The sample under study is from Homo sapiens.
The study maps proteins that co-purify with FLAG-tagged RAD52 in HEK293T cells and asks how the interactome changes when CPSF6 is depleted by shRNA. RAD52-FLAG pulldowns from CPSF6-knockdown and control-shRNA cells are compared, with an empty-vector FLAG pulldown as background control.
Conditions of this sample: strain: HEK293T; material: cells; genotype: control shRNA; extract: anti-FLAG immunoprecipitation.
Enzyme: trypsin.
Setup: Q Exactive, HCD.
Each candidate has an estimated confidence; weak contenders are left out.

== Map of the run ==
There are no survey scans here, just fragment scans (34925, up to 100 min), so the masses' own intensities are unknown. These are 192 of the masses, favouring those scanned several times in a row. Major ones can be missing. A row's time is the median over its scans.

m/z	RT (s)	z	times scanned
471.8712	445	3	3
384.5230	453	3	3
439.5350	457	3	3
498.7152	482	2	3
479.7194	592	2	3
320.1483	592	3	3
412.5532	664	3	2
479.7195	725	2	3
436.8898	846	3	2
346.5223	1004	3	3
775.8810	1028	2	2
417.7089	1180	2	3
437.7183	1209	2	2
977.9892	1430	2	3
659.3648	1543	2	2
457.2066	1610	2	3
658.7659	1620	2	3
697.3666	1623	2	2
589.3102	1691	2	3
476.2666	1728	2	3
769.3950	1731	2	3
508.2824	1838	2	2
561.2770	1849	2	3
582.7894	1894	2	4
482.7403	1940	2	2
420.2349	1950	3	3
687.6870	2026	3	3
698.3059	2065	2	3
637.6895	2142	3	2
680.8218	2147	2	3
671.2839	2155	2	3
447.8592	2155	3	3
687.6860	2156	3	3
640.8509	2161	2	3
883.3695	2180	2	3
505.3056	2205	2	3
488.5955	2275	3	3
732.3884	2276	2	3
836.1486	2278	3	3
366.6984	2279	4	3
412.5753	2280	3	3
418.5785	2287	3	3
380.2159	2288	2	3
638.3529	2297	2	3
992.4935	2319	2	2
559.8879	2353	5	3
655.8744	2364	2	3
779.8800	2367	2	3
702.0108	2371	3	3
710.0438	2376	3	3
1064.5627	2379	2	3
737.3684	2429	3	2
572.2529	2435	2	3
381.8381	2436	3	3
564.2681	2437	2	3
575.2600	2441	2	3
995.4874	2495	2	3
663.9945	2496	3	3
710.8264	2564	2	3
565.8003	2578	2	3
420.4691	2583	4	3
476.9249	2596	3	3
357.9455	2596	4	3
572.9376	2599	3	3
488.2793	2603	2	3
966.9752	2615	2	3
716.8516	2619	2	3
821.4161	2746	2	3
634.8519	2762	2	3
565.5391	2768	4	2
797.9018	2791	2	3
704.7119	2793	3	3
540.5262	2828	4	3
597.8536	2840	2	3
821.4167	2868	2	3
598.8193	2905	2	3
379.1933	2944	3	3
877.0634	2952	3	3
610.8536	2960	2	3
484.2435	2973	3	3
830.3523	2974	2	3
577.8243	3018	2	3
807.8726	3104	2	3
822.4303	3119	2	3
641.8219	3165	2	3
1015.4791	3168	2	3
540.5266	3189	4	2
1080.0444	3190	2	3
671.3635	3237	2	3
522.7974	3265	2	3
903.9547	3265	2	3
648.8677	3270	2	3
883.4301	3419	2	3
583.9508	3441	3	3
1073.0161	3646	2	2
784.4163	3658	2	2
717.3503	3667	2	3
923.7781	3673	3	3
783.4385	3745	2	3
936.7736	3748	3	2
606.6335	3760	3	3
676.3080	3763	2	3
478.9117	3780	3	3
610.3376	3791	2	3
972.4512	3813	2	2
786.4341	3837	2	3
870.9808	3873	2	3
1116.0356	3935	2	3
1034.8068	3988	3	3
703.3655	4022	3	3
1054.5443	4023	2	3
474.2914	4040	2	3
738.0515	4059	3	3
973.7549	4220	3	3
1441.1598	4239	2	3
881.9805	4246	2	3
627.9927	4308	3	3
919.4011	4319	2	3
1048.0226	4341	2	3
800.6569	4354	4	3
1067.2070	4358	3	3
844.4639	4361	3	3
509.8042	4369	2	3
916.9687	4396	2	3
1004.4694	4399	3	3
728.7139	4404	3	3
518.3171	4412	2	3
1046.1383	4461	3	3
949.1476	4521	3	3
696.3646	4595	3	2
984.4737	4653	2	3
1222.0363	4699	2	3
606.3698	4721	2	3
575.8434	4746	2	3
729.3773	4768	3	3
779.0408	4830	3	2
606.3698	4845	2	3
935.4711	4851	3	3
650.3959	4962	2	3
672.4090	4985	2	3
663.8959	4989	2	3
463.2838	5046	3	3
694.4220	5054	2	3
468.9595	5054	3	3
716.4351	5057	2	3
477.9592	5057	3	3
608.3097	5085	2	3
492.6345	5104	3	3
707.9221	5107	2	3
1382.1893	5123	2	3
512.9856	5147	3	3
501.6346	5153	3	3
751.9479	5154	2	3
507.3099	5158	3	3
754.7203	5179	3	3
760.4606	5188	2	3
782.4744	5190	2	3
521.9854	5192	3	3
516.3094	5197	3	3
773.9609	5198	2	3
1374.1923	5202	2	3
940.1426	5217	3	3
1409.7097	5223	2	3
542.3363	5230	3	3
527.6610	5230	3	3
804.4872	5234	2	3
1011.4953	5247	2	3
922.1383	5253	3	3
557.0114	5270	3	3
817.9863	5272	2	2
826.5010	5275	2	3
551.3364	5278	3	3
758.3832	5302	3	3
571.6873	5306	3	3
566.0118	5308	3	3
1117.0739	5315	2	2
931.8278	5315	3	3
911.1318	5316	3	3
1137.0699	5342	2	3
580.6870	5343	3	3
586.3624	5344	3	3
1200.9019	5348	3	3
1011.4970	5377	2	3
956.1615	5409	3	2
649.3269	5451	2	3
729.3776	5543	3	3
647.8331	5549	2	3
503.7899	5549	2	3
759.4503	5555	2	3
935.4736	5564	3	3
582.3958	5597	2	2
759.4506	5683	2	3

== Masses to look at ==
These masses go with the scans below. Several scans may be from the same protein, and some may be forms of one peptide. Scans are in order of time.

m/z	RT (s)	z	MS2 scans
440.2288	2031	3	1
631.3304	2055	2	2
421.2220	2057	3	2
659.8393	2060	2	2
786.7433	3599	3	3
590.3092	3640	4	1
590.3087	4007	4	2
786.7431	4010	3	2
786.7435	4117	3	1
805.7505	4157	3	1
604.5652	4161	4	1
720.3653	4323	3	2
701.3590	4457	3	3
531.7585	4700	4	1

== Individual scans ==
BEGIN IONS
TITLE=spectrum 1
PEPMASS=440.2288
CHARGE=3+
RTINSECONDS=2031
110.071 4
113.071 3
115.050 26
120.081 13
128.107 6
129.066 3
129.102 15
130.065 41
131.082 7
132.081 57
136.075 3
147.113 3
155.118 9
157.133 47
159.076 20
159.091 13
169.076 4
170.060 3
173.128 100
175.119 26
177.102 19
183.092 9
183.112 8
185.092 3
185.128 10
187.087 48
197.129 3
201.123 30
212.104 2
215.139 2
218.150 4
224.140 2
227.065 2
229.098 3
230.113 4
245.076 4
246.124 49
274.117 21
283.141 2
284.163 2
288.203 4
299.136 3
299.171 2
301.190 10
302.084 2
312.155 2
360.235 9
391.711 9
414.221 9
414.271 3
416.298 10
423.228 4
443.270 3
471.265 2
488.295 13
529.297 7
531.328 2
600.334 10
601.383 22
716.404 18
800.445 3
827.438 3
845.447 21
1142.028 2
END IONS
Match: SWTVEDLQK[Carbamidomethyl]R
Match probability: 0.90
From: Serine/threonine-protein kinase 4 (STK4, Q13043)
Peak identities:
159.091,imm W
175.119,y1
246.124,a2
274.117,b2
301.190,y4++
360.235,y2
414.221,y6-H2O++
423.228,y6++
471.265,y3-NH3
488.295,y3
601.383,y4
716.404,y5
827.438,y6-H2O
845.447,y6

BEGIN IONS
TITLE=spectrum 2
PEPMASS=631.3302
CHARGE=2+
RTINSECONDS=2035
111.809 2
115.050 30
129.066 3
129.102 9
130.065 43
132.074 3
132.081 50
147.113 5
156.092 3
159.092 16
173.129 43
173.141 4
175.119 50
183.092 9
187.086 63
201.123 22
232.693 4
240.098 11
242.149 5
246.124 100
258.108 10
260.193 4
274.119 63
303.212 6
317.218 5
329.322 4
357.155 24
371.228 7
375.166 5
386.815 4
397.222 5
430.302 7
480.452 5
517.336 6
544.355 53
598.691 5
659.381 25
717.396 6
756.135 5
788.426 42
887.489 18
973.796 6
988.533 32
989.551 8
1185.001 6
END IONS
Relative to scan 1, this peptide measures about 57.02 Da lighter. The peaks in common include that scan's b2 and y1. Shifted by that mass: that scan's y2 to 303.212, y4 to 544.355, y5 to 659.381, y6 to 788.426.
Match: SWTVEDLQKR
Match probability: 0.99
From: Serine/threonine-protein kinase 4 (STK4, Q13043)
Peak identities:
159.092,imm W
173.129,internal TV-CO
175.119,y1
201.123,internal TV
242.149,internal LQ
246.124,a2
274.119,b2
303.212,y2
357.155,b3-H2O
375.166,b3
544.355,y4
659.381,y5
788.426,y6
887.489,y7
988.533,y8

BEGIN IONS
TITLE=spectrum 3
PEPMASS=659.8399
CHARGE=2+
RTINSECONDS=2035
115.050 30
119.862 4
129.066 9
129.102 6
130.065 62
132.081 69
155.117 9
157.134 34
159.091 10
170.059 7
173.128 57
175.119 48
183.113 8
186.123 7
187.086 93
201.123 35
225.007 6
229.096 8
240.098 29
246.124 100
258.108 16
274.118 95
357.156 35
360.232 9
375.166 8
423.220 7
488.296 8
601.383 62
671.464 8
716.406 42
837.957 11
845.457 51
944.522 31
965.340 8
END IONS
The same neutral mass as scan 1, in a different charge state and at about the same time. The peaks in common include scan 1's b2, y1, y2, y3, y4, y5, y6 and y6++.
Match: SWTVEDLQK[Carbamidomethyl]R
Match probability: 0.90
From: Serine/threonine-protein kinase 4 (STK4, Q13043)
Peak identities:
159.091,imm W
173.128,internal TV-CO
175.119,y1
183.113,internal TV-H2O
201.123,internal TV
246.124,a2
274.118,b2
357.156,b3-H2O
360.232,y2
375.166,b3
423.220,y6++
488.296,y3
601.383,y4
716.406,y5
845.457,y6
944.522,y7

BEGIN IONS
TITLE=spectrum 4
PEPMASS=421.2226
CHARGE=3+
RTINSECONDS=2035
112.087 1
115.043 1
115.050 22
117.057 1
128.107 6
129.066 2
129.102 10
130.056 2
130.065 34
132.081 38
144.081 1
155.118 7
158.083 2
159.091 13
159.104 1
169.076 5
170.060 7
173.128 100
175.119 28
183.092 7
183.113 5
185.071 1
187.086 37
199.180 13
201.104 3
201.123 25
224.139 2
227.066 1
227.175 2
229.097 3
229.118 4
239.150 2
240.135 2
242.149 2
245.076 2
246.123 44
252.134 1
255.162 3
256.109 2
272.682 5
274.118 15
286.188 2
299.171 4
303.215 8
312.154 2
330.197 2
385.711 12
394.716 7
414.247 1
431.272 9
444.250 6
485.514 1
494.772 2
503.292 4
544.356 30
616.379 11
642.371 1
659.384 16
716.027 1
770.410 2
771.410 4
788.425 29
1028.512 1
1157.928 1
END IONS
The same neutral mass as scan 2, in a different charge state and at about the same time. Shared peaks include that scan's b2, y1, y2, y4, y5 and y6.
Match: SWTVEDLQKR
Match probability: 0.98
From: Serine/threonine-protein kinase 4 (STK4, Q13043)
Peak identities:
112.087,imm R-NH3
159.091,imm W
175.119,y1
246.123,a2
256.109,b2-H2O
272.682,y4++
274.118,b2
286.188,y2-NH3
303.215,y2
330.197,y5++
385.711,y6-H2O++
394.716,y6++
414.247,y3-NH3
431.272,y3
444.250,y7++
494.772,y8++
544.356,y4
659.384,y5
770.410,y6-H2O
788.425,y6

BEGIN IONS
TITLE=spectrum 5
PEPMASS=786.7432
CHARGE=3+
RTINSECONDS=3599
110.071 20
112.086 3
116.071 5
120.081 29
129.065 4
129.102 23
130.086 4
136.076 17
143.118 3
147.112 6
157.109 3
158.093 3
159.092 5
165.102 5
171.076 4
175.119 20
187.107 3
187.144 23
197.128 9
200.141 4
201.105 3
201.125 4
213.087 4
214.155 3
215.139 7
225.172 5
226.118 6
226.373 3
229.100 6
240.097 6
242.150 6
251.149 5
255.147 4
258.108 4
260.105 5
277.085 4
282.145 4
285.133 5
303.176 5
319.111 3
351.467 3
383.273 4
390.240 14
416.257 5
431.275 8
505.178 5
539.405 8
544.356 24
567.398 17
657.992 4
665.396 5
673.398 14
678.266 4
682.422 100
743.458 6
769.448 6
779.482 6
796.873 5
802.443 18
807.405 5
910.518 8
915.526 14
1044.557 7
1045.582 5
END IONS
Match: RLLALDPMM[Oxidation]EQEIEEIRQK
Match probability: 0.95
From: Serine/threonine-protein kinase 4 (STK4, Q13043)
Peak identities:
112.086,imm R-NH3
129.102,y1-H2O
130.086,y1-NH3
147.112,y1
201.105,internal PM-CO
213.087,internal DP
229.100,internal PM
240.097,internal EQ-H2O
258.108,internal EQ
277.085,internal M[Oxidation]E
383.273,b3
390.240,b7++
431.275,y3
505.178,internal PMM[Oxidation]E
539.405,a5
544.356,y4
567.398,b5
665.396,b6-NH3
673.398,y5
682.422,b6
779.482,b7
802.443,y6
910.518,b8
915.526,y7
1044.557,y8

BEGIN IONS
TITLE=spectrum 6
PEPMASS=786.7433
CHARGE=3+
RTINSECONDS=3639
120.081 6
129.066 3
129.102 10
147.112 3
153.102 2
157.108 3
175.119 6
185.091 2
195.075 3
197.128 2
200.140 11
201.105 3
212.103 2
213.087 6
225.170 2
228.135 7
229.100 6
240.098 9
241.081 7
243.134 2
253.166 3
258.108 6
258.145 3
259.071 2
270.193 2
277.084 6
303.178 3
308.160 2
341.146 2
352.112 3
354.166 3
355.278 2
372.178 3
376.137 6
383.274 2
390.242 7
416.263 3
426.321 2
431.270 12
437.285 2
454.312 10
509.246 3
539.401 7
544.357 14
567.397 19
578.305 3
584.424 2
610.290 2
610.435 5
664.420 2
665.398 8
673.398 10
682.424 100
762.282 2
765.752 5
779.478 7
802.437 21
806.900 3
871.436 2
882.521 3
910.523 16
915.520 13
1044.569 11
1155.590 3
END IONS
Same precursor as scan 5. Shared peaks include scan 5's b8, y1, y3, y4, y5, y6, y7 and y8.
Match: RLLALDPMM[Oxidation]EQEIEEIRQK
Match probability: 0.90
Alternative assignments: RLLALDPM[Oxidation]MEQEIEEIRQK (confidence 0.10)
The fragments leave the site open.
From: Serine/threonine-protein kinase 4 (STK4, Q13043)
Peak identities (top candidate):
129.102,y1-H2O
147.112,y1
185.091,internal DP-CO
201.105,internal PM-CO
213.087,internal DP
229.100,internal PM
240.098,internal EQ-H2O
243.134,internal EI
253.166,b2-NH3
258.108,internal EQ
258.145,y2-NH3
270.193,b2
277.084,internal M[Oxidation]E
354.166,internal EIE-H2O
355.278,a3
372.178,internal EIE
376.137,internal PMM[Oxidation]
383.274,b3
390.242,b7++
426.321,a4
431.270,y3
437.285,b4-NH3
454.312,b4
539.401,a5
544.357,y4
567.397,b5
578.305,y9-NH3++
664.420,b6-H2O
665.398,b6-NH3
673.398,y5
682.424,b6
762.282,internal PMM[Oxidation]EQE
779.478,b7
802.437,y6
882.521,a8
910.523,b8
915.520,y7
1044.569,y8
1155.590,y9-NH3

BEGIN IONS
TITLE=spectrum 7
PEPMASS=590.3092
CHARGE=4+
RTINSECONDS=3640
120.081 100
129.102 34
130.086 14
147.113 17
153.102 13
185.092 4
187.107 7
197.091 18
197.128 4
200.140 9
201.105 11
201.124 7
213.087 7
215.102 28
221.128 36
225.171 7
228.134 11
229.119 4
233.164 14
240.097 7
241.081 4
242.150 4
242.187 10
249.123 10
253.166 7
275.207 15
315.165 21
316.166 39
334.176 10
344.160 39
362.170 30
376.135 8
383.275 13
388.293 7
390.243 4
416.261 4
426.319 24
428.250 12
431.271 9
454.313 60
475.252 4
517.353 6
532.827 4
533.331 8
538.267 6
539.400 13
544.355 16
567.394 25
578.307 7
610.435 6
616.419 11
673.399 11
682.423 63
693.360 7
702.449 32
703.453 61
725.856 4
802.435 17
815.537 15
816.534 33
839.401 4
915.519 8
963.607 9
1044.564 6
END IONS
The same neutral mass as scan 5, in a different charge state. The peaks in common include scan 5's b7++, y1, y3, y4, y5, y6, y7 and y8.
Match: RLLALDPMM[Oxidation]EQEIEEIRQK
Match probability: 0.65
Alternative assignments: RLLALDPM[Oxidation]MEQEIEEIRQK (confidence 0.35)
The fragments leave the site open.
From: Serine/threonine-protein kinase 4 (STK4, Q13043)
Peak identities (top candidate):
129.102,y1-H2O
130.086,y1-NH3
147.113,y1
253.166,b2-NH3
376.135,internal PMM[Oxidation]
383.275,b3
390.243,b7++
426.319,a4
431.271,y3
454.313,b4
539.400,a5
544.355,y4
567.394,b5
578.307,y9-NH3++
673.399,y5
682.423,b6
802.435,y6
915.519,y7
1044.564,y8

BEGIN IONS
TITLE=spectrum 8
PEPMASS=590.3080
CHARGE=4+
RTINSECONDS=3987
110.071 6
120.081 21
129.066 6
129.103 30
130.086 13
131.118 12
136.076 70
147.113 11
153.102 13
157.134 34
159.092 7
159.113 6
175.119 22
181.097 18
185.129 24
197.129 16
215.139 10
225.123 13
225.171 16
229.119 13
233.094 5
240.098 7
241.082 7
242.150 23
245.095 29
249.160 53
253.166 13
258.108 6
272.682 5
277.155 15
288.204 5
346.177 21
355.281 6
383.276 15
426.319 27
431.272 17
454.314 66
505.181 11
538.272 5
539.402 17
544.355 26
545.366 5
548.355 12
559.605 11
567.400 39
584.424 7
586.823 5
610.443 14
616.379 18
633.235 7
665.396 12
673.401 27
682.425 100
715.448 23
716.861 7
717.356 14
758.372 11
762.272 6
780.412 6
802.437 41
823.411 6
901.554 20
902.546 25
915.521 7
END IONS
Same neutral mass as scan 5, at another charge, but 6 min later. A modification may sit on another residue here, which would move the fragments between the two sites. Recurring here: scan 5's b5, b6, y1, y3, y4, y5, y6 and y7.
Match: RLLALDPM[Oxidation]MEQEIEEIRQK
Match probability: 0.90
Alternative assignments: RLLALDPMM[Oxidation]EQEIEEIRQK (confidence 0.10)
The fragments leave the site open.
From: Serine/threonine-protein kinase 4 (STK4, Q13043)
Peak identities (top candidate):
129.103,y1-H2O
130.086,y1-NH3
147.113,y1
253.166,b2-NH3
272.682,y4++
355.281,a3
383.276,b3
426.319,a4
431.272,y3
454.314,b4
505.181,internal PM[Oxidation]ME
539.402,a5
544.355,y4
559.605,y13+++
567.400,b5
586.823,y9++
633.235,internal PM[Oxidation]MEQ
665.396,b6-NH3
673.401,y5
682.425,b6
716.861,y11++
802.437,y6
915.521,y7

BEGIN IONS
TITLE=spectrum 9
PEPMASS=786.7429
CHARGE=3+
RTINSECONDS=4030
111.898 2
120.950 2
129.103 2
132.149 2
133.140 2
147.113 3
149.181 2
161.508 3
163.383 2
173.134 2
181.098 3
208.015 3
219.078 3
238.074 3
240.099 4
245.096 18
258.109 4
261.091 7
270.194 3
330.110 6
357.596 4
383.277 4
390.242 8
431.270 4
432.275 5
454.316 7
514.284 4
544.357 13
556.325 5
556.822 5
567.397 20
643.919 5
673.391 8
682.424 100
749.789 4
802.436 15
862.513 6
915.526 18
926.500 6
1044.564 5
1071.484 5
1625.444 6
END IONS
Same precursor as scan 5, but 7 min later. A modification may sit on another residue here, which would move the fragments between the two sites. Recurring here: that scan's b7++, y1, y3, y4, y5, y6, y7 and y8.
Match: RLLALDPM[Oxidation]MEQEIEEIRQK
Match probability: 0.75
Alternative assignments: RLLALDPMM[Oxidation]EQEIEEIRQK (confidence 0.25)
The fragments leave the site open.
From: Serine/threonine-protein kinase 4 (STK4, Q13043)
Peak identities (top candidate):
129.103,y1-H2O
147.113,y1
240.099,internal EQ-H2O
245.096,internal PM[Oxidation]
258.109,internal EQ
261.091,internal ME
270.194,b2
383.277,b3
390.242,b7++
431.270,y3
454.316,b4
544.357,y4
567.397,b5
673.391,y5
682.424,b6
802.436,y6
862.513,b8-CH4SO
915.526,y7
926.500,b8
1044.564,y8

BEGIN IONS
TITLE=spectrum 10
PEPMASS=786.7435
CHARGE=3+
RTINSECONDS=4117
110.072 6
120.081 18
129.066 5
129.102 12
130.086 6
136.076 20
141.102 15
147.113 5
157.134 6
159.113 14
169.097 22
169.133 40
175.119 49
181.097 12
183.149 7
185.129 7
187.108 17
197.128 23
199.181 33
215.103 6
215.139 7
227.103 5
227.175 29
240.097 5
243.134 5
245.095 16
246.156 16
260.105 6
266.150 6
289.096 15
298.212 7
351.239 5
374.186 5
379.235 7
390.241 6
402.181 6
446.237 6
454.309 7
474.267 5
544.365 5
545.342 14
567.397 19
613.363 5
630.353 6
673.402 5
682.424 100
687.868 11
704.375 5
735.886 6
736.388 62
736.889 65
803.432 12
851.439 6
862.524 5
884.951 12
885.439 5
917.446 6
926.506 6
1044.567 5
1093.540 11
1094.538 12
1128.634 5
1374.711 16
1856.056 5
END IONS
The same precursor as scan 6, but 8 min later. A modification may sit on another residue here, which would move the fragments between the two sites. The peaks in common include that scan's b4, b5, b6, b7++, y1, y5 and y8.
Match: RLLALDPM[Oxidation]MEQEIEEIRQK
Match probability: 0.85
Alternative assignments: RLLALDPMM[Oxidation]EQEIEEIRQK (confidence 0.10)
The fragments leave the site open.
From: Serine/threonine-protein kinase 4 (STK4, Q13043)
Peak identities (top candidate):
129.102,y1-H2O
130.086,y1-NH3
147.113,y1
390.241,b7++
454.309,b4
567.397,b5
673.402,y5
682.424,b6
926.506,b8
1044.567,y8

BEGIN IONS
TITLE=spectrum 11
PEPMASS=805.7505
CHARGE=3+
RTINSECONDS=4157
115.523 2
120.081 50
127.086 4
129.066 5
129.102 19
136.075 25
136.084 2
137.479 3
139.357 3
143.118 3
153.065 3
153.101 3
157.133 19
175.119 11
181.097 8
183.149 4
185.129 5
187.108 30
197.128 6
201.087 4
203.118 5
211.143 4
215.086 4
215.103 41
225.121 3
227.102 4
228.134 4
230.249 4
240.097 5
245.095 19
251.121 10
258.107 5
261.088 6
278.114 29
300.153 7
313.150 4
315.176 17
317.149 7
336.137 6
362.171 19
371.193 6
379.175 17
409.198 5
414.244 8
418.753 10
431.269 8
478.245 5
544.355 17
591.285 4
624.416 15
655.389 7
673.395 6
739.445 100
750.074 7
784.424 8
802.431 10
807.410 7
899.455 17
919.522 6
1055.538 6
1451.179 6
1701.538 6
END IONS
Match: [Carbamidomethyl]-RLLALDPMM[Oxidation]EQEIEEIRQK
Match probability: 0.20
Alternative assignments: [Carbamidomethyl]-RLLALDPM[Oxidation]MEQEIEEIRQK (confidence 0.15); something unlisted (confidence 0.65)
The fragments leave the site open.
From: Serine/threonine-protein kinase 4 (STK4, Q13043), if the peptide is right
Peak identities (top candidate):
129.102,y1-H2O
300.153,internal ALD
371.193,internal QEI
414.244,y3-NH3
418.753,b7++
431.269,y3
544.355,y4
624.416,b5
655.389,y5-H2O
673.395,y5
739.445,b6
784.424,y6-H2O
802.431,y6
807.410,b13++

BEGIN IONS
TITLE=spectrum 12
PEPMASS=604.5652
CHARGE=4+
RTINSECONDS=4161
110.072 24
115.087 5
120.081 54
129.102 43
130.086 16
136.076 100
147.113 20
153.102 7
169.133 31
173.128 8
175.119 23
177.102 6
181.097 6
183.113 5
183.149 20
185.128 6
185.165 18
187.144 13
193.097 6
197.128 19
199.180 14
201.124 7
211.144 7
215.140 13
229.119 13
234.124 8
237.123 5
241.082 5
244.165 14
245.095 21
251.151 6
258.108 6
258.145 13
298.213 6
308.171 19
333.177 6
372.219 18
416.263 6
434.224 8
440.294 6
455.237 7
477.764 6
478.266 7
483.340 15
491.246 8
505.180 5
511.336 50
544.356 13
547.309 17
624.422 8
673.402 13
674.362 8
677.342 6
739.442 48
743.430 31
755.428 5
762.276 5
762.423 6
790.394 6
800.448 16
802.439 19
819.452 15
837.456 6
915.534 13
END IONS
Match: [Carbamidomethyl]-RLLALDPMM[Oxidation]EQEIEEIRQK
Match probability: 0.40
Alternative assignments: [Carbamidomethyl]-RLLALDPM[Oxidation]MEQEIEEIRQK (confidence 0.35); something unlisted (confidence 0.25)
The fragments leave the site open.
From: Serine/threonine-protein kinase 4 (STK4, Q13043), if the peptide is right
Peak identities (top candidate):
129.102,y1-H2O
130.086,y1-NH3
147.113,y1
258.145,y2-NH3
298.213,internal LLA
440.294,b3
483.340,a4
505.180,internal PMM[Oxidation]E
511.336,b4
544.356,y4
624.422,b5
673.402,y5
677.342,b11-H2O++
739.442,b6
762.276,internal PMM[Oxidation]EQE
802.439,y6
915.534,y7

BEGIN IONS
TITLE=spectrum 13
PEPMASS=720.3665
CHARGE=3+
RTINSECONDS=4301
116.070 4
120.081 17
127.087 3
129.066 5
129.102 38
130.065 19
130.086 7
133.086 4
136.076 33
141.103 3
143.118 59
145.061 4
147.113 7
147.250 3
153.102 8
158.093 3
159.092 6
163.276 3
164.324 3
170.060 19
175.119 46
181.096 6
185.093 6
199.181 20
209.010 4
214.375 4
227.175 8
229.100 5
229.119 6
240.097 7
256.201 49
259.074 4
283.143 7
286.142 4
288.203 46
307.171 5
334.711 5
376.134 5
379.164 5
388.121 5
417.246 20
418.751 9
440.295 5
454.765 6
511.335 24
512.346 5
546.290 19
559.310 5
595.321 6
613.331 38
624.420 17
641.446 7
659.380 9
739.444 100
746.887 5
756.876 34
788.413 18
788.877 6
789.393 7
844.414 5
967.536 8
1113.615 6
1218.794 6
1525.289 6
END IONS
Match: [Carbamidomethyl]-RLLALDPMM[Oxidation]EQEIEEIR
Match probability: 0.70
Alternative assignments: something unlisted (confidence 0.30)
From: Serine/threonine-protein kinase 4 (STK4, Q13043), if the peptide is right
Peak identities:
158.093,y1-NH3
175.119,y1
288.203,y2
376.134,internal PMM[Oxidation]
417.246,y3
418.751,b7++
440.295,b3
511.335,b4
546.290,y4
624.420,b5
659.380,y5
739.444,b6
788.413,y6
967.536,b8

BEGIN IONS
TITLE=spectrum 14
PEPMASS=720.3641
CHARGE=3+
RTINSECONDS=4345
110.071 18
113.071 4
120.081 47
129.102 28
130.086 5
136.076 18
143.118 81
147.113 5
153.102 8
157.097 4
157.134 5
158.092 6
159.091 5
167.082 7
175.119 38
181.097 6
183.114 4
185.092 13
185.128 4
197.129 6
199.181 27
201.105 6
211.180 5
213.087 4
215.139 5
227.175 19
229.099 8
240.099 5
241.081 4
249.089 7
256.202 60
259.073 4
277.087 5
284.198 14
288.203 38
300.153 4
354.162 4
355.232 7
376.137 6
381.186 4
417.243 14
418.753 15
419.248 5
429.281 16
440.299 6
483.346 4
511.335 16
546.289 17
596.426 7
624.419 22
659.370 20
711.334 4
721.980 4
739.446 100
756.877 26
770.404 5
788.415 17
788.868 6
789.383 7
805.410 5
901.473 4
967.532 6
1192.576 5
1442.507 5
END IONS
Match: [Carbamidomethyl]-RLLALDPMM[Oxidation]EQEIEEIR
Match probability: 0.70
Alternative assignments: something unlisted (confidence 0.30)
From: Serine/threonine-protein kinase 4 (STK4, Q13043), if the peptide is right
Peak identities:
158.092,y1-NH3
175.119,y1
288.203,y2
300.153,internal ALD
376.137,internal PMM[Oxidation]
417.243,y3
418.753,b7++
440.299,b3
511.335,b4
546.289,y4
596.426,a5
624.419,b5
659.370,y5
739.446,b6
770.404,y6-H2O
788.415,y6
967.532,b8

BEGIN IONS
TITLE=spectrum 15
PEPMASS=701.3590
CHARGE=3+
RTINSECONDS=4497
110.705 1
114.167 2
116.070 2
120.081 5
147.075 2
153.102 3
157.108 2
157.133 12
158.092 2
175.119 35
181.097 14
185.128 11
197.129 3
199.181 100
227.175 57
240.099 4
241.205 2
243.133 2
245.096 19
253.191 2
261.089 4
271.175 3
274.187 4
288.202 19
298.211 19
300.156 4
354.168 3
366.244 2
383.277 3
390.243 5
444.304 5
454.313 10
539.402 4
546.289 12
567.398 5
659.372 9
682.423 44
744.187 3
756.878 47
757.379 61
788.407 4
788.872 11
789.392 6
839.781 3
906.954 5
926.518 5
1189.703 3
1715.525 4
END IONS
Against scan 8, the neutral mass is about 256.15 Da lighter. Shared peaks include scan 8's b3, b4, b5 and b6. Shifted by that mass: that scan's y3 to 175.119 (y1 here), y4 to 288.202 (y2 here), y6 to 546.289 (y4 here), y7 to 659.372 (y5 here).
Match: RLLALDPM[Oxidation]MEQEIEEIR
Match probability: 0.85
Alternative assignments: RLLALDPMM[Oxidation]EQEIEEIR (confidence 0.15)
The fragments leave the site open.
From: Serine/threonine-protein kinase 4 (STK4, Q13043)
Peak identities (top candidate):
157.108,y1-H2O
158.092,y1-NH3
175.119,y1
271.175,y2-NH3
288.202,y2
298.211,internal LLA
300.156,internal ALD
383.277,b3
390.243,b7++
454.313,b4
539.402,a5
546.289,y4
567.398,b5
659.372,y5
682.423,b6
788.407,y6
926.518,b8

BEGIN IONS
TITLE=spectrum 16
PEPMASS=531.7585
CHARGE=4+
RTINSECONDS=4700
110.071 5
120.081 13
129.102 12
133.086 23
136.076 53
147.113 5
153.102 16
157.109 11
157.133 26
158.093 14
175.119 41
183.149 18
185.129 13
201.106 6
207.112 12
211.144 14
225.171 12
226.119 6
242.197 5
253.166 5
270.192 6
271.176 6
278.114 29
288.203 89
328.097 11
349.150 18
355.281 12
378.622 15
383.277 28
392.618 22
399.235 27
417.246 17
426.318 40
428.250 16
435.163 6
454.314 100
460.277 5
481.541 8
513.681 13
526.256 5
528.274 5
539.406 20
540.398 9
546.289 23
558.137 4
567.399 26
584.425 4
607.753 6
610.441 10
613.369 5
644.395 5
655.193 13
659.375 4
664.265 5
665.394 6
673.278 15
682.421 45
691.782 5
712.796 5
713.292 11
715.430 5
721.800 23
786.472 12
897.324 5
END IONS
Compared with scan 15, this peptide measures about 21.95 Da heavier. Shared peaks include that scan's b3, b4, b5, b6, y1, y2, y4 and y5.
Match: RLLALDPMMEQEIEEIR plus a calcium ion in place of two protons (+37.947 Da), site not determined
Match probability: 0.90
From: Serine/threonine-protein kinase 4 (STK4, Q13043)
Peak identities:
157.109,y1-H2O
157.133,internal LA-CO
158.093,y1-NH3
175.119,y1
185.129,internal LA
242.197,a2
253.166,b2-NH3
270.192,b2
271.176,y2-NH3
288.203,y2
355.281,a3
383.277,b3
399.235,y3-H2O
417.246,y3
426.318,a4
454.314,b4
528.274,y4-H2O
539.406,a5
546.289,y4
558.137,internal MME[Cation:Ca]Q
567.399,b5
607.753,y9++
655.193,internal PMME[Cation:Ca]Q
659.375,y5
664.265,y10-H2O++
665.394,b6-NH3
673.278,y10++
682.421,b6
712.796,y11-H2O++
713.292,y11-NH3++
721.800,y11++

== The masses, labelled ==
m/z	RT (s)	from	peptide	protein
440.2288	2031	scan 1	SWTVEDLQK[Carbamidomethyl]R	STK4
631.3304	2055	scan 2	SWTVEDLQKR	STK4
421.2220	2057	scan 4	SWTVEDLQKR	STK4
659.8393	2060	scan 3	SWTVEDLQK[Carbamidomethyl]R	STK4
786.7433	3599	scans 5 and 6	RLLALDPMM[Oxidation]EQEIEEIRQK	STK4
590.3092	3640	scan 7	RLLALDPMM[Oxidation]EQEIEEIRQK (site uncertain)	STK4
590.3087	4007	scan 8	RLLALDPM[Oxidation]MEQEIEEIRQK (site uncertain)	STK4
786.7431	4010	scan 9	RLLALDPM[Oxidation]MEQEIEEIRQK (site uncertain)	STK4
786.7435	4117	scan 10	RLLALDPM[Oxidation]MEQEIEEIRQK (site uncertain)	STK4
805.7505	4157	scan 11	[Carbamidomethyl]-RLLALDPMM[Oxidation]EQEIEEIRQK (only a guess)	STK4, if the peptide is right
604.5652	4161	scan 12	[Carbamidomethyl]-RLLALDPMM[Oxidation]EQEIEEIRQK (only a guess)	STK4, if the peptide is right
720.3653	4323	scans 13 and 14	[Carbamidomethyl]-RLLALDPMM[Oxidation]EQEIEEIR (uncertain)	STK4, if the peptide is right
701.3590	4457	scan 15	RLLALDPM[Oxidation]MEQEIEEIR (site uncertain)	STK4
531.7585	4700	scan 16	RLLALDPMMEQEIEEIR and a calcium ion in place of two protons (+37.947 Da), position not fixed by the fragments	STK4

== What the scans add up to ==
- Scans 1, 2, 3, 4, 5, 6, 7, 8, 9, 10, 15 and 16: 3 peptides of Serine/threonine-protein kinase 4 (STK4, Q13043). These scans cover residues 438-465 of its 487 residues. Scans 11, 12, 13 and 14 may belong here too.